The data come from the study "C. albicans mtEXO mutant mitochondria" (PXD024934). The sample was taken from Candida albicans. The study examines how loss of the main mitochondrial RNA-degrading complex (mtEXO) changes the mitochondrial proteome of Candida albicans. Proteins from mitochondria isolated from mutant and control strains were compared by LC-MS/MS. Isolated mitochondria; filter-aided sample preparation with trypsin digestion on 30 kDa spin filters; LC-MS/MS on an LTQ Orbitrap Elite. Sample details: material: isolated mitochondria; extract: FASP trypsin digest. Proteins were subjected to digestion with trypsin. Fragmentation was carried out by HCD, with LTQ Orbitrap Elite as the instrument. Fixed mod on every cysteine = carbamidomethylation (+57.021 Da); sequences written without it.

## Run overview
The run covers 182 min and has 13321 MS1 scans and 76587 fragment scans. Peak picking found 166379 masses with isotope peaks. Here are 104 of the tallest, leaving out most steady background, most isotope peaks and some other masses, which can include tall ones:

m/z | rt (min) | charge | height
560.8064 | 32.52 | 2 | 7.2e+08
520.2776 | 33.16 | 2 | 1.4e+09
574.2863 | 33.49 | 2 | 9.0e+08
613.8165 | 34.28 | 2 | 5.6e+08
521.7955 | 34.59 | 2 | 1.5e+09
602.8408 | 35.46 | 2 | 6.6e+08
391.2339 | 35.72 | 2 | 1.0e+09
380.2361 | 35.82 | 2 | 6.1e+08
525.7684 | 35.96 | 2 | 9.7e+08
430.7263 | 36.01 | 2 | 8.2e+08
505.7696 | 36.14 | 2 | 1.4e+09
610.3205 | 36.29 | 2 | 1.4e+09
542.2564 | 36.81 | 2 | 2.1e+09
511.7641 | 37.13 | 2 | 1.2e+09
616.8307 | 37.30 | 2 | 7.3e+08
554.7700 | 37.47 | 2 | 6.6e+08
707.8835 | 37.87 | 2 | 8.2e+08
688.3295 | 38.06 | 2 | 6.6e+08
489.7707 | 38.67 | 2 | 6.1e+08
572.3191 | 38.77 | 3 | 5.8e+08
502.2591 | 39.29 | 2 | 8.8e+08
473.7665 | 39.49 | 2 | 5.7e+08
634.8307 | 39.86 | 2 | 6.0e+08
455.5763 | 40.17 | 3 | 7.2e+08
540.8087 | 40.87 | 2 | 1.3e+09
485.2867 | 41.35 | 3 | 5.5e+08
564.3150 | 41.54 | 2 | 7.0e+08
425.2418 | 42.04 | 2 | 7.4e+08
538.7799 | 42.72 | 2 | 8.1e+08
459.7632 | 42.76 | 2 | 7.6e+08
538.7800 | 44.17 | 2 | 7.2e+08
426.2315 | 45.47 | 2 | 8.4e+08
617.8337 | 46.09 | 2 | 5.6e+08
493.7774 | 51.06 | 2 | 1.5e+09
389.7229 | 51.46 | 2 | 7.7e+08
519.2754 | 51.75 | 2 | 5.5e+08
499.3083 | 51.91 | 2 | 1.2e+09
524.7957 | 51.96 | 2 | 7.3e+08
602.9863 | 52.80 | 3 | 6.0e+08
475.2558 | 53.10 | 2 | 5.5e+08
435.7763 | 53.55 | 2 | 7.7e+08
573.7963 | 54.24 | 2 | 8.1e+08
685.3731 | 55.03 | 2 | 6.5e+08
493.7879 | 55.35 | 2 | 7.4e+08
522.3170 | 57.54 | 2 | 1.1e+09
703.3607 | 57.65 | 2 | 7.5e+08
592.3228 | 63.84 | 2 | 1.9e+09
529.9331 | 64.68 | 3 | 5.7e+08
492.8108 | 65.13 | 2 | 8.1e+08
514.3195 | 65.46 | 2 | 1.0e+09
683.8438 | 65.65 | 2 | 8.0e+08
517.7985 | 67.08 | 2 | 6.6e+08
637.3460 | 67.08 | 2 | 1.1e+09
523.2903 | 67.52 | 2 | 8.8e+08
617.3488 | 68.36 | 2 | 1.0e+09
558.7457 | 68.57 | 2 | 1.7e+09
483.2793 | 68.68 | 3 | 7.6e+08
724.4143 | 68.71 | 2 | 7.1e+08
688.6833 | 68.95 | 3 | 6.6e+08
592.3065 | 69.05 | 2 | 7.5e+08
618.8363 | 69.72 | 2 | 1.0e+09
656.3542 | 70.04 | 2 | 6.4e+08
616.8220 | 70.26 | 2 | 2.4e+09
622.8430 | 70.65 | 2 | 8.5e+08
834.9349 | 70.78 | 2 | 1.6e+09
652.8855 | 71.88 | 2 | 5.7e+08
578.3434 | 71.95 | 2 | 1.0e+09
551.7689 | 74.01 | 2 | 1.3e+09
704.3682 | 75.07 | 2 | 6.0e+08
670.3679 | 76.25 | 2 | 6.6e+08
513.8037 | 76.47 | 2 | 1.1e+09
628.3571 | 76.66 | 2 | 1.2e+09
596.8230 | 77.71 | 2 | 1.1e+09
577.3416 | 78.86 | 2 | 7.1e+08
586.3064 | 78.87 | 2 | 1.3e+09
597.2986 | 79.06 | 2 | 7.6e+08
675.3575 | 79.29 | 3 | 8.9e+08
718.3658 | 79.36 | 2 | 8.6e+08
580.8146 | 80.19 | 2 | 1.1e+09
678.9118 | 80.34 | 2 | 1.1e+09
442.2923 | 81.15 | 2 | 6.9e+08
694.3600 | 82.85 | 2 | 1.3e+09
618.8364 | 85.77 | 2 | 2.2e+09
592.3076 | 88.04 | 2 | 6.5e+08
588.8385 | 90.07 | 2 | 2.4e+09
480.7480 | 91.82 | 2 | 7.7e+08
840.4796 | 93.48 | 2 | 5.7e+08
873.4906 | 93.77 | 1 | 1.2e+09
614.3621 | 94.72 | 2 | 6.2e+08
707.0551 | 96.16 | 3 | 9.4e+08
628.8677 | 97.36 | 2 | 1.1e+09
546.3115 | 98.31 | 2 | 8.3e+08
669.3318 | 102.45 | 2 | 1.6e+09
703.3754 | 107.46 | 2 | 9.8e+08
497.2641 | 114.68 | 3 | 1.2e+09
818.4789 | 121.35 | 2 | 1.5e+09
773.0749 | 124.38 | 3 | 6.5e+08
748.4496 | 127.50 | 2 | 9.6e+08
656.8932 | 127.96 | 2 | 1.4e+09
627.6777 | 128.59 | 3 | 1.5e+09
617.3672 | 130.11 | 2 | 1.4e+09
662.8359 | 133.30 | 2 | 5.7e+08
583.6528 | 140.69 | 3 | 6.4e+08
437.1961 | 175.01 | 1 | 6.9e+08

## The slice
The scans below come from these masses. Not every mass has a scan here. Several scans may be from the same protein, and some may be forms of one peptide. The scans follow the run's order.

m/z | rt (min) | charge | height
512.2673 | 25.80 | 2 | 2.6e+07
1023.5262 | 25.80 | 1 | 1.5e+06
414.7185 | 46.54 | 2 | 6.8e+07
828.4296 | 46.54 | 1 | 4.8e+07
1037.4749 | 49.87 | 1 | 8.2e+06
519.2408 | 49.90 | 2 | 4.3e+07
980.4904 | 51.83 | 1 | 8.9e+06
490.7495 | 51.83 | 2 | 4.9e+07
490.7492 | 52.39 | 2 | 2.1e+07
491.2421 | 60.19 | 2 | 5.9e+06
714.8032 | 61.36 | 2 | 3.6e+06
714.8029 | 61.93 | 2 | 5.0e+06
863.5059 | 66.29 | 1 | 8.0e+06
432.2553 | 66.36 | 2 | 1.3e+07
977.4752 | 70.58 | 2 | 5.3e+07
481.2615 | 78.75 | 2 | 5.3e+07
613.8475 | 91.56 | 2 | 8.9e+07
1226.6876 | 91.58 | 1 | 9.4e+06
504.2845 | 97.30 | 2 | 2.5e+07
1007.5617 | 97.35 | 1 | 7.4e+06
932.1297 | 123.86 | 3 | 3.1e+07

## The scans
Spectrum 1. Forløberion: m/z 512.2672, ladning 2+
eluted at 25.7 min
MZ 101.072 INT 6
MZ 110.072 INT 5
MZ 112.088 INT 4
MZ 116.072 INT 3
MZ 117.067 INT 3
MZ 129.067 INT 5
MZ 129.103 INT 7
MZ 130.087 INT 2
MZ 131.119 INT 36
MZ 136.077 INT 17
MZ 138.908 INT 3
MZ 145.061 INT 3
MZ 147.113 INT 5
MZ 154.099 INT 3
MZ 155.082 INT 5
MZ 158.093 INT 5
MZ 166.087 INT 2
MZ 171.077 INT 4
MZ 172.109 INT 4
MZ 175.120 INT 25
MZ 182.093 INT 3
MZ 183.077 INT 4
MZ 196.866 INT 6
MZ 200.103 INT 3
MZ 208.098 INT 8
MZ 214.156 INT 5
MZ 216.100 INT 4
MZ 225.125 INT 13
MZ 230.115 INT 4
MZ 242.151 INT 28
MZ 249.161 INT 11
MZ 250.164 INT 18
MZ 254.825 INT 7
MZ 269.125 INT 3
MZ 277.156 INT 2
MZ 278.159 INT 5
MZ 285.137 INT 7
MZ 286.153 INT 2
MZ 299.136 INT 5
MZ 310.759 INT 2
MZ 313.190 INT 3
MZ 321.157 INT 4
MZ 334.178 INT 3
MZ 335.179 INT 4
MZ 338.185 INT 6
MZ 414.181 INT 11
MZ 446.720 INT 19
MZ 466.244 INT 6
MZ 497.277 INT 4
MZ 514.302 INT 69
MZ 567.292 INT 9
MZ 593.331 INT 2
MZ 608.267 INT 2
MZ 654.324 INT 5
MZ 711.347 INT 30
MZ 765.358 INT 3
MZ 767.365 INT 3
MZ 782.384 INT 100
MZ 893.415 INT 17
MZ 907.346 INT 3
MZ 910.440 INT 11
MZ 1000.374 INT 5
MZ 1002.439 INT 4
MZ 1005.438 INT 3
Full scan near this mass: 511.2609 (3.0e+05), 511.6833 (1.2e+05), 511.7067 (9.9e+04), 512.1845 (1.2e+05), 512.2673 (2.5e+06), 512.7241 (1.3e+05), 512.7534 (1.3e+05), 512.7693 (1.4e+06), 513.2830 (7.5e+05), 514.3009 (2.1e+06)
What it could be:
- IQAGSTQYR | almost certain, 99%
Interpreted peaks:
imm. Q 101.072
imm. R-NH3 112.088
GS-CO internal 117.067
AG internal 129.067
imm. Y 136.077
GS internal 145.061
y1-NH3 158.093
QA-CO internal 172.109
y1 175.120
QA internal 200.103
a2 214.156
AGS internal 216.100
b2-NH3 225.125
TQ internal 230.115
b2 242.151
b3 313.190
y2-NH3 321.157
y2 338.185
y8-H2O²⁺ 446.720
y3 466.244
y4 567.292
y5 654.324
y6 711.347
y7-NH3 765.358
y7 782.384
y8-NH3 893.415
y8 910.440

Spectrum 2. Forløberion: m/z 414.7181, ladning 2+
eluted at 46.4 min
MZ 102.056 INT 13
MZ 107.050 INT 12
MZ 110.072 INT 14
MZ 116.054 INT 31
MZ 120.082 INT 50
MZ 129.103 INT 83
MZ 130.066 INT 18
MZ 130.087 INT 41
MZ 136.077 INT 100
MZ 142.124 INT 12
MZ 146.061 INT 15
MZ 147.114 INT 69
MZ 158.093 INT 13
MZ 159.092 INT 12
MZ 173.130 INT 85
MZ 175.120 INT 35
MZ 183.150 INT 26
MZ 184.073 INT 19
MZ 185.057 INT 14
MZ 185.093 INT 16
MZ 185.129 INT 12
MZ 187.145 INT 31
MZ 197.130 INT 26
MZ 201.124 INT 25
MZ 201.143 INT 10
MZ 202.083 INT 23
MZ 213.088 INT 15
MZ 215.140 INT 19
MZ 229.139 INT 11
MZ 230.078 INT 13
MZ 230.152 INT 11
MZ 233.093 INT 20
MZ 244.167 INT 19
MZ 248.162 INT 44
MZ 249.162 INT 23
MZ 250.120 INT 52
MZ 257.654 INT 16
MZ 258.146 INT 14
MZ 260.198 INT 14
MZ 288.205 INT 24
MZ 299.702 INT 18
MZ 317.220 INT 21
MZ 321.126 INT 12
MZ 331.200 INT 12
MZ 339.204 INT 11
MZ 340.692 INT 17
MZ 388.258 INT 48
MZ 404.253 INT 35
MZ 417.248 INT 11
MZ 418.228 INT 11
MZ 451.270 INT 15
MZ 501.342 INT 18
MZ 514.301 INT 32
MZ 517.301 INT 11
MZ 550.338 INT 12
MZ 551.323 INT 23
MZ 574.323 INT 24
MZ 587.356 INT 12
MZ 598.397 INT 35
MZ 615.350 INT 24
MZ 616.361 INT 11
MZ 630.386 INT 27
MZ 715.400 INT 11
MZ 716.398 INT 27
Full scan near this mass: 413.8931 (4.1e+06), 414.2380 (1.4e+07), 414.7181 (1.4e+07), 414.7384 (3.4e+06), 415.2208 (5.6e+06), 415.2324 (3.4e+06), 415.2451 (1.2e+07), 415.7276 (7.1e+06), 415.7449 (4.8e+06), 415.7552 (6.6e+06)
What it could be:
- NYFGVTK | highly likely, 95%
Interpreted peaks:
imm. F 120.082
y1-H2O 129.103
y1-NH3 130.087
imm. Y 136.077
y1 147.114
y2-H2O 230.152
y2 248.162
a2 250.120
GVT internal 258.146
y4 404.253
y5 551.323
Looks chimeric with: ITTPELR (2+, m/z 415.24): y1 175.120, b2 215.140, y2 288.205, y3 417.248, y4 514.301, y5 615.350, y6 716.398

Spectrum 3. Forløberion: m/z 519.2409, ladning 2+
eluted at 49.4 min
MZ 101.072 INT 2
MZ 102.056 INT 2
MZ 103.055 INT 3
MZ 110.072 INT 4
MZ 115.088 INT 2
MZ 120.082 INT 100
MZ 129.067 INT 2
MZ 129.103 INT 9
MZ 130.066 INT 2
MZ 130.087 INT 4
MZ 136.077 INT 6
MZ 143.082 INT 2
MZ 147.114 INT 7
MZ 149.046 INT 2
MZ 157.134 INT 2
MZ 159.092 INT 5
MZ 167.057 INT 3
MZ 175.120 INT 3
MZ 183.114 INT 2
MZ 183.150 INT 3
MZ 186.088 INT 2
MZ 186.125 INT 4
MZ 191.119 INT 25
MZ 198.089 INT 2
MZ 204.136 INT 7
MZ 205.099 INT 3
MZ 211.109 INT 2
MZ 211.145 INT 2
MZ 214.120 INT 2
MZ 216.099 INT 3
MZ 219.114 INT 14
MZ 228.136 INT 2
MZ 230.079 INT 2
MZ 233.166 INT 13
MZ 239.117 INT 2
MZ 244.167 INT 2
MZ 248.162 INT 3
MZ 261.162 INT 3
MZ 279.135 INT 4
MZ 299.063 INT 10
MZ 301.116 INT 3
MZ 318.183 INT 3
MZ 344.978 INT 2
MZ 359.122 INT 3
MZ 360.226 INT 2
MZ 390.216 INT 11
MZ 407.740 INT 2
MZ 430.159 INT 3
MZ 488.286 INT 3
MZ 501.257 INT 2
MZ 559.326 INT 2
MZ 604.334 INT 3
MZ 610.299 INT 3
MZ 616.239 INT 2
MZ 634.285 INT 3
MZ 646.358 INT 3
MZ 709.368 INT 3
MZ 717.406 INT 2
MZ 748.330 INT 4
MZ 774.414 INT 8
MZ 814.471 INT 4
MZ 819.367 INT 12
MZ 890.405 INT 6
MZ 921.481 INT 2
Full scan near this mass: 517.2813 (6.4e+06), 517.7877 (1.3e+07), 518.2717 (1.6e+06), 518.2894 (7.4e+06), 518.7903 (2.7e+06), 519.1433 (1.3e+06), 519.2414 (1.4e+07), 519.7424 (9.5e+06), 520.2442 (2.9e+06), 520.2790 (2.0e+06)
What it could be:
- FAANDEWGK | almost certain, 99%
Interpreted peaks:
imm. E 102.056
AA-CO internal 115.088
imm. F 120.082
y1-H2O 129.103
y1-NH3 130.087
AA internal 143.082
y1 147.114
imm. W 159.092
AN internal 186.088
y2-H2O 186.125
a2 191.119
y2 204.136
b2 219.114
ND internal 230.079
AND internal 301.116
NDE internal 359.122
y3 390.216
ANDE internal 430.159
y5 634.285
y6 748.330
y7 819.367
y8 890.405

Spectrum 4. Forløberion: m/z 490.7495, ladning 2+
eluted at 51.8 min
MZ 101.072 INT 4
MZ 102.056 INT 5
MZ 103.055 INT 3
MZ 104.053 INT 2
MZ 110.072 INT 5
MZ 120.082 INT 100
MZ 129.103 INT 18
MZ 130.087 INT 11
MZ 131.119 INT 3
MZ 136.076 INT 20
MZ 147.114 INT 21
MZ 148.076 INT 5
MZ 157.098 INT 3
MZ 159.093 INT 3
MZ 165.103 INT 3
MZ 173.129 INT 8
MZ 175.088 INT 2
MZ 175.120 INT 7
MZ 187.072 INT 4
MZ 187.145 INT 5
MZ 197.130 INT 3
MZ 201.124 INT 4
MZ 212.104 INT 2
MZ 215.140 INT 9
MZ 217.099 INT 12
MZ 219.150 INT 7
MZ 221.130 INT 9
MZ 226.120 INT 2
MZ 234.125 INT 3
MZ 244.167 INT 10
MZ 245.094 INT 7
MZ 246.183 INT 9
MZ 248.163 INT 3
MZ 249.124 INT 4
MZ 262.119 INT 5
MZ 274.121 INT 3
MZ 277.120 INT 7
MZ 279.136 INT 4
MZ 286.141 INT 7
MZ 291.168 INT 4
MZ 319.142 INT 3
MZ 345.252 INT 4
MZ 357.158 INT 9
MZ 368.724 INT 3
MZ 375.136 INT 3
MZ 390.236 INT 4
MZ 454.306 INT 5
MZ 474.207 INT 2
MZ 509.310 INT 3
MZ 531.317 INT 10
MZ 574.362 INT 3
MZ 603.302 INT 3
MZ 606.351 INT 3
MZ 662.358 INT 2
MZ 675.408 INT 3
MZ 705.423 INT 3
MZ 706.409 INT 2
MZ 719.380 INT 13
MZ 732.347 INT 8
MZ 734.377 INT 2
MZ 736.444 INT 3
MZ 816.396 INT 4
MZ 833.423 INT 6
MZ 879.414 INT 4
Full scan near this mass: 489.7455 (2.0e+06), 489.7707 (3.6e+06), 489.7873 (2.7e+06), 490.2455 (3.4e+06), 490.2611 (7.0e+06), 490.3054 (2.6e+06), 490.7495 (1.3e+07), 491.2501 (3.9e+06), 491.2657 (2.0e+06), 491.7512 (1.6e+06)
What it could be:
- FNGMGEVVK | almost certain, 99%
Interpreted peaks:
imm. E 102.056
imm. M 104.053
imm. F 120.082
y1-H2O 129.103
y1-NH3 130.087
y1 147.114
GE internal 187.072
a2 234.125
b2-NH3 245.094
y2 246.183
b2 262.119
GEV internal 286.141
b3 319.142
y3 345.252
GMGE internal 375.136
y5 531.317
y6 662.358
y7 719.380
y8-NH3 816.396
y8 833.423

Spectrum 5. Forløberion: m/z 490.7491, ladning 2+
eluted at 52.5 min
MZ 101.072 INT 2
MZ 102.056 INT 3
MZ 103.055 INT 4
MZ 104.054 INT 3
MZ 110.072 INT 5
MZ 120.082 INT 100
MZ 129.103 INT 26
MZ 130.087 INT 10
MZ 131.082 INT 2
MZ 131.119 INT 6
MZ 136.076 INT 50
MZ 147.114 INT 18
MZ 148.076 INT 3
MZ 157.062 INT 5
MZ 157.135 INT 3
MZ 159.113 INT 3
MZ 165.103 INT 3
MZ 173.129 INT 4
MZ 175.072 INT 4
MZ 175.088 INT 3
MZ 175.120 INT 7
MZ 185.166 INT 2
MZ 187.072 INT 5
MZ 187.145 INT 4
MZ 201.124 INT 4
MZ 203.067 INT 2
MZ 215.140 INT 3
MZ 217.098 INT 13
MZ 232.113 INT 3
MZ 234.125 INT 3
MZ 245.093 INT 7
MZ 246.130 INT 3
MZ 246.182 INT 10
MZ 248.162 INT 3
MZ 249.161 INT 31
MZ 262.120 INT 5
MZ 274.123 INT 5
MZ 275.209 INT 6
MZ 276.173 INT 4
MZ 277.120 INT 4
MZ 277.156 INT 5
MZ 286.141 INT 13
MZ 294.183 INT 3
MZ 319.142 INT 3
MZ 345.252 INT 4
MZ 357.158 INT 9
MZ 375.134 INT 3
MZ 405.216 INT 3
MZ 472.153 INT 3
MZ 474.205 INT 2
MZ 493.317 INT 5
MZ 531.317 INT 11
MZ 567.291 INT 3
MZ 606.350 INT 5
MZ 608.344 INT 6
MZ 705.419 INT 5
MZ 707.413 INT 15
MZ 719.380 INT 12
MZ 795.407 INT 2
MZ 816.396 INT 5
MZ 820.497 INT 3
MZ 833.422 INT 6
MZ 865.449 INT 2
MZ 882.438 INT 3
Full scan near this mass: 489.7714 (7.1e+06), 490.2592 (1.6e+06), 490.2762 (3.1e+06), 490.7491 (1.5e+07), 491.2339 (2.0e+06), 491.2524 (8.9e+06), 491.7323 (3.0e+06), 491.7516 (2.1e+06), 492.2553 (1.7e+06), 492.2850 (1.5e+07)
The same precursor as scan 4. Shared peaks include scan 4's b2, b3, y1, y2, y3, y5, y7 and y8.
What it could be:
- FNGMGEVVK | almost certain, 99%
Interpreted peaks:
imm. E 102.056
imm. M 104.054
imm. F 120.082
y1-H2O 129.103
y1-NH3 130.087
y1 147.114
a2 234.125
b2-NH3 245.093
y2 246.182
b2 262.120
GEV internal 286.141
b3 319.142
y3 345.252
GMGE internal 375.134
y5 531.317
y7 719.380
y8-NH3 816.396
y8 833.422

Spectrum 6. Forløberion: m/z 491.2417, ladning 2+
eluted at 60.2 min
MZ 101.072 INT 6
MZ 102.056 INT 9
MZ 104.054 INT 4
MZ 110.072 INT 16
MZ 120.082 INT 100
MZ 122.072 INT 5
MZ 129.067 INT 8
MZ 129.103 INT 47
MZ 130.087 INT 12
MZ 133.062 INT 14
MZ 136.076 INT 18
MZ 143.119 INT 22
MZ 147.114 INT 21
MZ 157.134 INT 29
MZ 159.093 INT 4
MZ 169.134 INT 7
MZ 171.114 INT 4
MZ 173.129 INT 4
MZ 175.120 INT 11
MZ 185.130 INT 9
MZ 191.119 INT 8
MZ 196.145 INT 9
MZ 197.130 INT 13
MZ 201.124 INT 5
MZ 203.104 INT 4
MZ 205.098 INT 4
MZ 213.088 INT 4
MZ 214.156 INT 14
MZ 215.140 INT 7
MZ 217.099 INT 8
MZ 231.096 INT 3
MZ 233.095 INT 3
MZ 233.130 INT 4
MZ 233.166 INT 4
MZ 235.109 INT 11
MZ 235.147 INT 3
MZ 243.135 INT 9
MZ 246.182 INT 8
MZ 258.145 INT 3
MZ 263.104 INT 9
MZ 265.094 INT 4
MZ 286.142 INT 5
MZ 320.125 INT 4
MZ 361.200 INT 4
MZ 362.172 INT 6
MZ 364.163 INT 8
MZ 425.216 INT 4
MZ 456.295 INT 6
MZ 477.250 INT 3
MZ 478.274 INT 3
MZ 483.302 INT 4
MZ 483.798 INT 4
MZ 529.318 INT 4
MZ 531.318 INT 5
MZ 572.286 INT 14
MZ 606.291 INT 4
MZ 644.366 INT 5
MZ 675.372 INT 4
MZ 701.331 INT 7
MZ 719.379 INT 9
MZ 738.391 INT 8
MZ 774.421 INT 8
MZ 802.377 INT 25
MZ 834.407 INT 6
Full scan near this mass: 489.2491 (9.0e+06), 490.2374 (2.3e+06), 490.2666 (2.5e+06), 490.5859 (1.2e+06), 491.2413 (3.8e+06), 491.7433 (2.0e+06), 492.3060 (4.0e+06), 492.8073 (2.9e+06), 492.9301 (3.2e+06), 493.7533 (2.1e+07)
Against scan 4, this peptide measures about 0.98 Da heavier. The peaks in common include scan 4's y1, y2, y5 and y7. Shifted by that mass: that scan's b2 to 263.104, b3 to 320.125, y8 to 834.407.
What it could be:
- FN(+0.98)GMGEVVK | highly likely, 85%
Interpreted peaks:
imm. E 102.056
imm. M 104.054
imm. F 120.082
y1-H2O 129.103
y1-NH3 130.087
y1 147.114
a2 235.109
y2 246.182
b2 263.104
GEV internal 286.142
b3 320.125
y5 531.318
y7 719.379
y8 834.407

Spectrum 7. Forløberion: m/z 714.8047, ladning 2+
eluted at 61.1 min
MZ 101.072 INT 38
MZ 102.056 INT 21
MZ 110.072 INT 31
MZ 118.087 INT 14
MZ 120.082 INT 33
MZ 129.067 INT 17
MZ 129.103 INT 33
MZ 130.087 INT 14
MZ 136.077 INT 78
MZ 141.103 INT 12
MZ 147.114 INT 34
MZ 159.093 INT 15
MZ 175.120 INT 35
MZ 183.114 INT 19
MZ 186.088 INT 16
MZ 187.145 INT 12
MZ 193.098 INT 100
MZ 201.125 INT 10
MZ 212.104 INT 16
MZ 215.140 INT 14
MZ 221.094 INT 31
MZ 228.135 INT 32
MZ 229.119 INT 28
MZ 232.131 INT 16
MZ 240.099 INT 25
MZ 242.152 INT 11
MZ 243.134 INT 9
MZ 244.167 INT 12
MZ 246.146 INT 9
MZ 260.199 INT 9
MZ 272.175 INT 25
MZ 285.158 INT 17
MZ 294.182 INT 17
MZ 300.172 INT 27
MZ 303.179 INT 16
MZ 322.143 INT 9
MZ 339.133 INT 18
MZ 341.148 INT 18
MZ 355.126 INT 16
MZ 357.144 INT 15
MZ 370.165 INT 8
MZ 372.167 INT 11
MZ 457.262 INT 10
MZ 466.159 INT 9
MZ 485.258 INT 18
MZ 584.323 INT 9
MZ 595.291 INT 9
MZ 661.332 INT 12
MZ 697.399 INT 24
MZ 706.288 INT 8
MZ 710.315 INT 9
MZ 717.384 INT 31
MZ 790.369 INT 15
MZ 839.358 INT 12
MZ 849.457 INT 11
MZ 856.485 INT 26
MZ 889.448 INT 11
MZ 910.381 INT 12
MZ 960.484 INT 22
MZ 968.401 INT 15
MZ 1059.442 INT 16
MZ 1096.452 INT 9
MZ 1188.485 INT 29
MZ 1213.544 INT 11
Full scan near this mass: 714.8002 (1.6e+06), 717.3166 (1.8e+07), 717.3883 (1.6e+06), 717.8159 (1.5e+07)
What it could be:
- QQDFDEDDAAFK | highly likely, 90%
Interpreted peaks:
a1 101.072
imm. E 102.056
imm. F 120.082
y1-H2O 129.103
y1-NH3 130.087
y1 147.114
b2-NH3 240.099
y2 294.182
b3-NH3 355.126
prec-NH3²⁺ 706.288
y8 910.381

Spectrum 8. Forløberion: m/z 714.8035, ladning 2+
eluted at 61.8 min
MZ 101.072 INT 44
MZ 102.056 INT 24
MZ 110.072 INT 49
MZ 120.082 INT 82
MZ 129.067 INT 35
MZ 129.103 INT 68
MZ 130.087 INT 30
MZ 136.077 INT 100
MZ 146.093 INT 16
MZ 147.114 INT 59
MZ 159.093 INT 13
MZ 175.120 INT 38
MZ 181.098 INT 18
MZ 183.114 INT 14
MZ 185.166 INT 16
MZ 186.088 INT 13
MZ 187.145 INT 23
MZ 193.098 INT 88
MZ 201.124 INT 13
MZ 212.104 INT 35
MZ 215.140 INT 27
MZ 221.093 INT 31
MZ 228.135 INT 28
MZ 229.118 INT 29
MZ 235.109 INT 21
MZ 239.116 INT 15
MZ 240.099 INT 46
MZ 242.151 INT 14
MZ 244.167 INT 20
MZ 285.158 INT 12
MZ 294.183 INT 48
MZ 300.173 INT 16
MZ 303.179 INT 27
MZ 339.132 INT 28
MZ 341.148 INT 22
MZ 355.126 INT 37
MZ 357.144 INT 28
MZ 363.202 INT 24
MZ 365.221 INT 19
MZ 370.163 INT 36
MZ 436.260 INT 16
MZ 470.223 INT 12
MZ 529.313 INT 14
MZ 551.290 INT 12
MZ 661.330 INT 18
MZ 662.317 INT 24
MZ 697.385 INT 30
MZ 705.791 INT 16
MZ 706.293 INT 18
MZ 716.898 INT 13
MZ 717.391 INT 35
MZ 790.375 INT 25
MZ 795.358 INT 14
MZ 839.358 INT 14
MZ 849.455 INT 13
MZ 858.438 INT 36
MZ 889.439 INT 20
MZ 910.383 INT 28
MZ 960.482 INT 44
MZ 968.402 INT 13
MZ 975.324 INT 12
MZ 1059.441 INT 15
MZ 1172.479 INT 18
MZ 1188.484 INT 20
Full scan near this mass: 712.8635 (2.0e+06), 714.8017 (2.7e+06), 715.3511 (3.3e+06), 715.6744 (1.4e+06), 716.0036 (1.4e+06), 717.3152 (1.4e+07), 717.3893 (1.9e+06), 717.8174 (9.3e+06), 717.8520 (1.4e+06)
The same precursor as scan 7. Recurring here: that scan's y1, y2 and y8.
What it could be:
- QQDFDEDDAAFK | almost certain, 99%
Interpreted peaks:
a1 101.072
imm. E 102.056
imm. F 120.082
y1-H2O 129.103
y1-NH3 130.087
y1 147.114
b2-H2O 239.116
b2-NH3 240.099
y2 294.183
b3-NH3 355.126
y3 365.221
y4 436.260
y5 551.290
prec-H2O²⁺ 705.791
prec-NH3²⁺ 706.293
y7 795.358
y8 910.383
y10 1172.479

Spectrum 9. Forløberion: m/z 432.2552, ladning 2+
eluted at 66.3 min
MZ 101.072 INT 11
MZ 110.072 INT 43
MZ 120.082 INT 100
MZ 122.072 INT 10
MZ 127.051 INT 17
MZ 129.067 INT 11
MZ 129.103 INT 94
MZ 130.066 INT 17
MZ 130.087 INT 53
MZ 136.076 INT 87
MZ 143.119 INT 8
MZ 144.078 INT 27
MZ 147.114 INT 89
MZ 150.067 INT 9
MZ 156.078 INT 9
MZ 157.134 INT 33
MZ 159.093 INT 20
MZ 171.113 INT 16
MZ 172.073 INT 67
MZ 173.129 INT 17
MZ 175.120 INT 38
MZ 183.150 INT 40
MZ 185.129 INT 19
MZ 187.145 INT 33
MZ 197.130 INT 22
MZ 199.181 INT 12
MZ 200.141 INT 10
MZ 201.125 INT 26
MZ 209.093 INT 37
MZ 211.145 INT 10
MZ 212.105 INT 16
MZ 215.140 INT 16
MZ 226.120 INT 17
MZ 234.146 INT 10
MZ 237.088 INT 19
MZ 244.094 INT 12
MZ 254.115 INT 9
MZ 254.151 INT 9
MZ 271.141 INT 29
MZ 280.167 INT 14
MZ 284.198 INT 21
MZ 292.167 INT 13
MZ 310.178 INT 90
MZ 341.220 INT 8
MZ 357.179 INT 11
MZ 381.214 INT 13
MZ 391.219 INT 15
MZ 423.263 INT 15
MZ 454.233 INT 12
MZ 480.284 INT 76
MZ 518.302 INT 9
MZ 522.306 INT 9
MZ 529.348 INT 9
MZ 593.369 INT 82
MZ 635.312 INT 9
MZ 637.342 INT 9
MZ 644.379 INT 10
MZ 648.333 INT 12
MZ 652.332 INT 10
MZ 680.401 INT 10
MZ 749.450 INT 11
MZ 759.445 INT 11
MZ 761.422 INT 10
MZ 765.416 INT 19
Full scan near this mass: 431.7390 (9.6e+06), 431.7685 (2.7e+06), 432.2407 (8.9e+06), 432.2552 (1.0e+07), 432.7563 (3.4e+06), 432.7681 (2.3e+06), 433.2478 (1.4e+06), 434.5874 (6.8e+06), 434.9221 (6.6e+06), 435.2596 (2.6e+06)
What it could be:
- NGVLGLYK | almost certain, 99%
Interpreted peaks:
y1-H2O 129.103
y1-NH3 130.087
imm. Y 136.076
a2 144.078
y1 147.114
b2 172.073
b3-NH3 254.115
b3 271.141
LGL internal 284.198
y2-H2O 292.167
y2 310.178
y3 423.263
y4 480.284
y5 593.369

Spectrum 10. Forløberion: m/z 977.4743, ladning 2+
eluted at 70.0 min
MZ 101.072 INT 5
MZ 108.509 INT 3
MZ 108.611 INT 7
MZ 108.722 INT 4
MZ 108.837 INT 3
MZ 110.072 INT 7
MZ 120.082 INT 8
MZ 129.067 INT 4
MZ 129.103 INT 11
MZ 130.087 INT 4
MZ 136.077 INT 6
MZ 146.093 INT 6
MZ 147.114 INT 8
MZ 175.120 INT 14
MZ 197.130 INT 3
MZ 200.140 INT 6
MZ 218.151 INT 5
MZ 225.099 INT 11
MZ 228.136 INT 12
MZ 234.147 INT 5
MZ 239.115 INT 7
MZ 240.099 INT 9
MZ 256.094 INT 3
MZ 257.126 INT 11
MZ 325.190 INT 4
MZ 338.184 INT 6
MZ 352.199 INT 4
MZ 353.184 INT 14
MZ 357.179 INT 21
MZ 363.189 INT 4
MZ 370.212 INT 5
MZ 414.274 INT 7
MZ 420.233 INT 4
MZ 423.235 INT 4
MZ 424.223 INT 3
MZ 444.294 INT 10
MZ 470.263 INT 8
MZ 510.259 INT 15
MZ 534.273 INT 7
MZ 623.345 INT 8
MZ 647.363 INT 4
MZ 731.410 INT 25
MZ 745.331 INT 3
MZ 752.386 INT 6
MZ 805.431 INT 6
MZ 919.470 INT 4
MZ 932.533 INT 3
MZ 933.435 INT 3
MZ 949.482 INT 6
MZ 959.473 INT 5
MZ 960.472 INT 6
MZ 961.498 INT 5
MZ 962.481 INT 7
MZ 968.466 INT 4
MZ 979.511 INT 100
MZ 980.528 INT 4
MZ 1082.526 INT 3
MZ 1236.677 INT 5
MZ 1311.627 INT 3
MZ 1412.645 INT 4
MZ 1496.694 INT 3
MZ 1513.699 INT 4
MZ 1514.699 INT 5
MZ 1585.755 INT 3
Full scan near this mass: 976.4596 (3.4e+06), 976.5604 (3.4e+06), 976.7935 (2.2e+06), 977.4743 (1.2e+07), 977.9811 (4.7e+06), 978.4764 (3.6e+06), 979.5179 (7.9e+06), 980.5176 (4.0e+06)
What it could be:
- QQLATTNDYNGTINCLK | almost certain, 99%
Interpreted peaks:
a1 101.072
y1-H2O 129.103
y1-NH3 130.087
imm. Y 136.077
y1 147.114
b2-H2O 239.115
b2-NH3 240.099
b2 257.126
b3-H2O 352.199
b3-NH3 353.184
b3 370.212
y3 420.233
b4-H2O 423.235
b4-NH3 424.223
y4 534.273
y5 647.363
y7 805.431
y8 919.470
prec-H2O²⁺ 968.466
y9 1082.526
y12 1412.645
y13-NH3 1496.694
y13 1513.699
y13 iso1 1514.699

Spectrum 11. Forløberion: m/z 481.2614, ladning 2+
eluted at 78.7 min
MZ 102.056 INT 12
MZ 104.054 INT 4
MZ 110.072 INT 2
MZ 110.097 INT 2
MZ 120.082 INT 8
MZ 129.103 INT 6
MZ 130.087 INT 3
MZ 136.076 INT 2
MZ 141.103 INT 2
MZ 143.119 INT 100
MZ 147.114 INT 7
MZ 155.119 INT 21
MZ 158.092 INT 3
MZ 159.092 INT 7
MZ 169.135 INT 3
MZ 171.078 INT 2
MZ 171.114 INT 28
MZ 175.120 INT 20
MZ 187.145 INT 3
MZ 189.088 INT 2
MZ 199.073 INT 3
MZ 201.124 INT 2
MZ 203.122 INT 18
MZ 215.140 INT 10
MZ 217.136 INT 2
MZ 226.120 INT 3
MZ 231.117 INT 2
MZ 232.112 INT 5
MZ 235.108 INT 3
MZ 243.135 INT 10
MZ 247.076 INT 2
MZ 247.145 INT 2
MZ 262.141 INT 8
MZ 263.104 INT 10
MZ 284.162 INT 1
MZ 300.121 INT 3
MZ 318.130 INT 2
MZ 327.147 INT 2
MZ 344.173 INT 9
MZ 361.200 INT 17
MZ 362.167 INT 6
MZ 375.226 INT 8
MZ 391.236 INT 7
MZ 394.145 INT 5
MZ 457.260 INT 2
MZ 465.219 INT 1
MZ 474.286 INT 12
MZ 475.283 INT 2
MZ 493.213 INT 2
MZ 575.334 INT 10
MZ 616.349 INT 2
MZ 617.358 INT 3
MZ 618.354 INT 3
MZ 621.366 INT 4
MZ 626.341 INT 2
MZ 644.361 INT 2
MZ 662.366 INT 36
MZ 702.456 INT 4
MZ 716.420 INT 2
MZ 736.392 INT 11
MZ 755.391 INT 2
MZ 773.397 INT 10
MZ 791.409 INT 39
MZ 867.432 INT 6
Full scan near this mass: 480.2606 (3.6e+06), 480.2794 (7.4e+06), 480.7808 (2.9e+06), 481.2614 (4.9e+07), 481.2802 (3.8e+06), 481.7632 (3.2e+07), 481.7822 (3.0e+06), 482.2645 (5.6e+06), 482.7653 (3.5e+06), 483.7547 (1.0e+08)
What it could be:
- GLESTLWR | almost certain, 99%
Interpreted peaks:
imm. E 102.056
a2 143.119
y1-NH3 158.092
imm. W 159.092
ST-H2O internal 171.078
b2 171.114
y1 175.120
TL-CO internal 187.145
ST internal 189.088
TL internal 215.140
LE internal 243.135
EST-H2O internal 300.121
EST internal 318.130
y2-NH3 344.173
y2 361.200
y3-NH3 457.260
y3 474.286
y4 575.334
y5-H2O 644.361
y5 662.366
y6-H2O 773.397
y6 791.409

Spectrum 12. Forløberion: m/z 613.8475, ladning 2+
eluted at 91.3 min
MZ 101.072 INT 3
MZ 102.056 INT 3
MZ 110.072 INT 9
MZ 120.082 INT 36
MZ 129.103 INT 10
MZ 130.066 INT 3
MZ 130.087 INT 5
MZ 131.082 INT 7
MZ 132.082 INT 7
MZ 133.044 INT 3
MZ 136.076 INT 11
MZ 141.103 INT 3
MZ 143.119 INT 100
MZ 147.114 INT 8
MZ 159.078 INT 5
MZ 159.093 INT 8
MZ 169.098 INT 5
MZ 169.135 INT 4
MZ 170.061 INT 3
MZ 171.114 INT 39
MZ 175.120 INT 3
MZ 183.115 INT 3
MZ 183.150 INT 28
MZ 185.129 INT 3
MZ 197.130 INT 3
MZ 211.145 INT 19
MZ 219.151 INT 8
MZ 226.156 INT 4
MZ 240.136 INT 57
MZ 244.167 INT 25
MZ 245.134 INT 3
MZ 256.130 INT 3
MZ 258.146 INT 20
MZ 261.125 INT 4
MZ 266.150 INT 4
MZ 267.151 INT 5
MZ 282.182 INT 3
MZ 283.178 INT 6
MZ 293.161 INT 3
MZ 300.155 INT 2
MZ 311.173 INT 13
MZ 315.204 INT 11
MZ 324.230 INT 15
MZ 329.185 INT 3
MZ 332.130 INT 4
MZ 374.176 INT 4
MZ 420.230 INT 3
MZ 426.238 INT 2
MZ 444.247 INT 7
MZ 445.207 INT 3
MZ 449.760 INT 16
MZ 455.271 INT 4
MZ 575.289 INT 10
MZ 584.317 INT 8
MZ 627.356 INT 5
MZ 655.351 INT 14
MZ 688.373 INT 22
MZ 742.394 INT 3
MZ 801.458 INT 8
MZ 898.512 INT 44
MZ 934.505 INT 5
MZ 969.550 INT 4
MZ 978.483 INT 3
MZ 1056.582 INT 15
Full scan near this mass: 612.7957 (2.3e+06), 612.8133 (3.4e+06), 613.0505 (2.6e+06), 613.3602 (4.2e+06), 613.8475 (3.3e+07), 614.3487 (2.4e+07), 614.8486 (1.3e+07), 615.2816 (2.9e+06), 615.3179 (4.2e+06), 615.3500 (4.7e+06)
What it could be:
- GISAPILMEAPK | almost certain, 99%
Interpreted peaks:
imm. E 102.056
y1-H2O 129.103
y1-NH3 130.087
SA-CO internal 131.082
AP-CO internal 141.103
a2 143.119
y1 147.114
SA internal 159.078
AP internal 169.098
b2 171.114
PI-CO internal 183.150
PI internal 211.145
y2-H2O 226.156
b3-H2O 240.136
y2 244.167
LM internal 245.134
SAP internal 256.130
b3 258.146
API internal 282.182
b4-H2O 311.173
y3 315.204
PIL internal 324.230
b4 329.185
MEA internal 332.130
LME internal 374.176
b5 426.238
y4 444.247
y8²⁺ 449.760
PILM internal 455.271
y5 575.289
PILME internal 584.317
PILMEA internal 655.351
y6 688.373
y7 801.458
y8 898.512
y9 969.550
y10 1056.582

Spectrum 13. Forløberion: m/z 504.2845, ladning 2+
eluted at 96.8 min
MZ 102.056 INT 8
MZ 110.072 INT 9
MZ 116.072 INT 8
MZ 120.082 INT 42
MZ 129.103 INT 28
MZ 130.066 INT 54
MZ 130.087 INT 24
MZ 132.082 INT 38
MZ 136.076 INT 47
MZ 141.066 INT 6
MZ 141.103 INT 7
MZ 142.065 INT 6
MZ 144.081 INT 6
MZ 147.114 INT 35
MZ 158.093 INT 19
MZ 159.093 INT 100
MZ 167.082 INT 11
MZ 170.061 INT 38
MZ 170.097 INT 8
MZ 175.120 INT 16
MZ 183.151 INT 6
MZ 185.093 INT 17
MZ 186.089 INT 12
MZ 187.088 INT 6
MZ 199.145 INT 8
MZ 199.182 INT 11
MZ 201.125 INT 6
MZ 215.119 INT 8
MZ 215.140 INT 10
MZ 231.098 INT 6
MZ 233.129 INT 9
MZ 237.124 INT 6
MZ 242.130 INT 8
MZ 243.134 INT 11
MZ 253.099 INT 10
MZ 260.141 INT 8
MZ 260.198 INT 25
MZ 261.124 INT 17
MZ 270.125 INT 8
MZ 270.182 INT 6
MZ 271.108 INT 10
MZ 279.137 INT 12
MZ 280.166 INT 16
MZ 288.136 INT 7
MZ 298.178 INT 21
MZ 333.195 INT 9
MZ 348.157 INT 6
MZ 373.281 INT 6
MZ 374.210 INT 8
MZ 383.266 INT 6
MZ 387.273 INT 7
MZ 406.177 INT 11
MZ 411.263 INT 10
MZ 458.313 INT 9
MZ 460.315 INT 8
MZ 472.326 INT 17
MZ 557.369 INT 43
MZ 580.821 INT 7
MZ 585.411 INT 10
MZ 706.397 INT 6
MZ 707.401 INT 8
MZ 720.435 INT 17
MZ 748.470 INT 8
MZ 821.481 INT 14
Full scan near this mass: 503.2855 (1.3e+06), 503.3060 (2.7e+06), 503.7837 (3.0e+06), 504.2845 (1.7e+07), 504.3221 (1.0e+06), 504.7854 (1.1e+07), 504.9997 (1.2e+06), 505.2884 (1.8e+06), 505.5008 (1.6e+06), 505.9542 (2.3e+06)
What it could be:
- WTYPSILK | almost certain, 99%
Interpreted peaks:
y1-H2O 129.103
y1-NH3 130.087
imm. Y 136.076
y1 147.114
imm. W 159.093
a2 260.141
y2 260.198
b2-H2O 270.125
y5-H2O²⁺ 270.182
PSI-H2O internal 280.166
b2 288.136
PSI internal 298.178
YPS internal 348.157
y3 373.281
PSIL internal 411.263
y4 460.315
y5 557.369
y6 720.435
y7 821.481

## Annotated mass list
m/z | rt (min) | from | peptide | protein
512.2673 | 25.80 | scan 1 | IQAGSTQYR | Mitochondrial thiamine pyrophosphate carrier 1 (A0A1D8PT04)
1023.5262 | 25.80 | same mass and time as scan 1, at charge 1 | IQAGSTQYR | Mitochondrial thiamine pyrophosphate carrier 1 (A0A1D8PT04)
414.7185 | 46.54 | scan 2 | NYFGVTK | Mitochondrial thiamine pyrophosphate carrier 1 (A0A1D8PT04)
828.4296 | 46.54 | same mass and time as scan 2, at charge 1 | NYFGVTK | Mitochondrial thiamine pyrophosphate carrier 1 (A0A1D8PT04)
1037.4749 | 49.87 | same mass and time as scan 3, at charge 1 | FAANDEWGK | Mitochondrial thiamine pyrophosphate carrier 1 (A0A1D8PT04)
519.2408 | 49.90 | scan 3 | FAANDEWGK | Mitochondrial thiamine pyrophosphate carrier 1 (A0A1D8PT04)
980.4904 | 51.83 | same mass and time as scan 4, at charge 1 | FNGMGEVVK | Mitochondrial thiamine pyrophosphate carrier 1 (A0A1D8PT04)
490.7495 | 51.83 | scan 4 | FNGMGEVVK | Mitochondrial thiamine pyrophosphate carrier 1 (A0A1D8PT04)
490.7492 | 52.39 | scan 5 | FNGMGEVVK | Mitochondrial thiamine pyrophosphate carrier 1 (A0A1D8PT04)
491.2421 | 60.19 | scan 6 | FN(+0.98)GMGEVVK | Mitochondrial thiamine pyrophosphate carrier 1 (A0A1D8PT04)
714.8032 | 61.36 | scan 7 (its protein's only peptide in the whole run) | QQDFDEDDAAFK | Translation machinery-associated protein 7 (A0A1D8PU05) (rests on one peptide)
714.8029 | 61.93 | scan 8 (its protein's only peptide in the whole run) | QQDFDEDDAAFK | Translation machinery-associated protein 7 (A0A1D8PU05) (rests on one peptide)
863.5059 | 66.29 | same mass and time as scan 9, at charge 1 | NGVLGLYK | Mitochondrial thiamine pyrophosphate carrier 1 (A0A1D8PT04)
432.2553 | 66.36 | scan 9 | NGVLGLYK | Mitochondrial thiamine pyrophosphate carrier 1 (A0A1D8PT04)
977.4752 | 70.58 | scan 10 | QQLATTNDYNGTINCLK | Mitochondrial thiamine pyrophosphate carrier 1 (A0A1D8PT04)
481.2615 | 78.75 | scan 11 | GLESTLWR | Mitochondrial thiamine pyrophosphate carrier 1 (A0A1D8PT04)
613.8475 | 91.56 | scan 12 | GISAPILMEAPK | Mitochondrial thiamine pyrophosphate carrier 1 (A0A1D8PT04)
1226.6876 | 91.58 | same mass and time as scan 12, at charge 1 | GISAPILMEAPK | Mitochondrial thiamine pyrophosphate carrier 1 (A0A1D8PT04)
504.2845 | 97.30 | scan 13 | WTYPSILK | Mitochondrial thiamine pyrophosphate carrier 1 (A0A1D8PT04)
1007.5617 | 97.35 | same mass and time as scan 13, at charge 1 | WTYPSILK | Mitochondrial thiamine pyrophosphate carrier 1 (A0A1D8PT04)
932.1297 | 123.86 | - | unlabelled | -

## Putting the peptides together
- Scans 1, 2, 3, 4, 5, 6, 9, 10, 11, 12 and 13: 9 peptides of Mitochondrial thiamine pyrophosphate carrier 1 (CAALFM_CR05480WA, A0A1D8PT04). These scans cover residues 37-53, 67-78, 83-91, 95-101, 139-147, 153-168 and 225-241 of its 286 residues.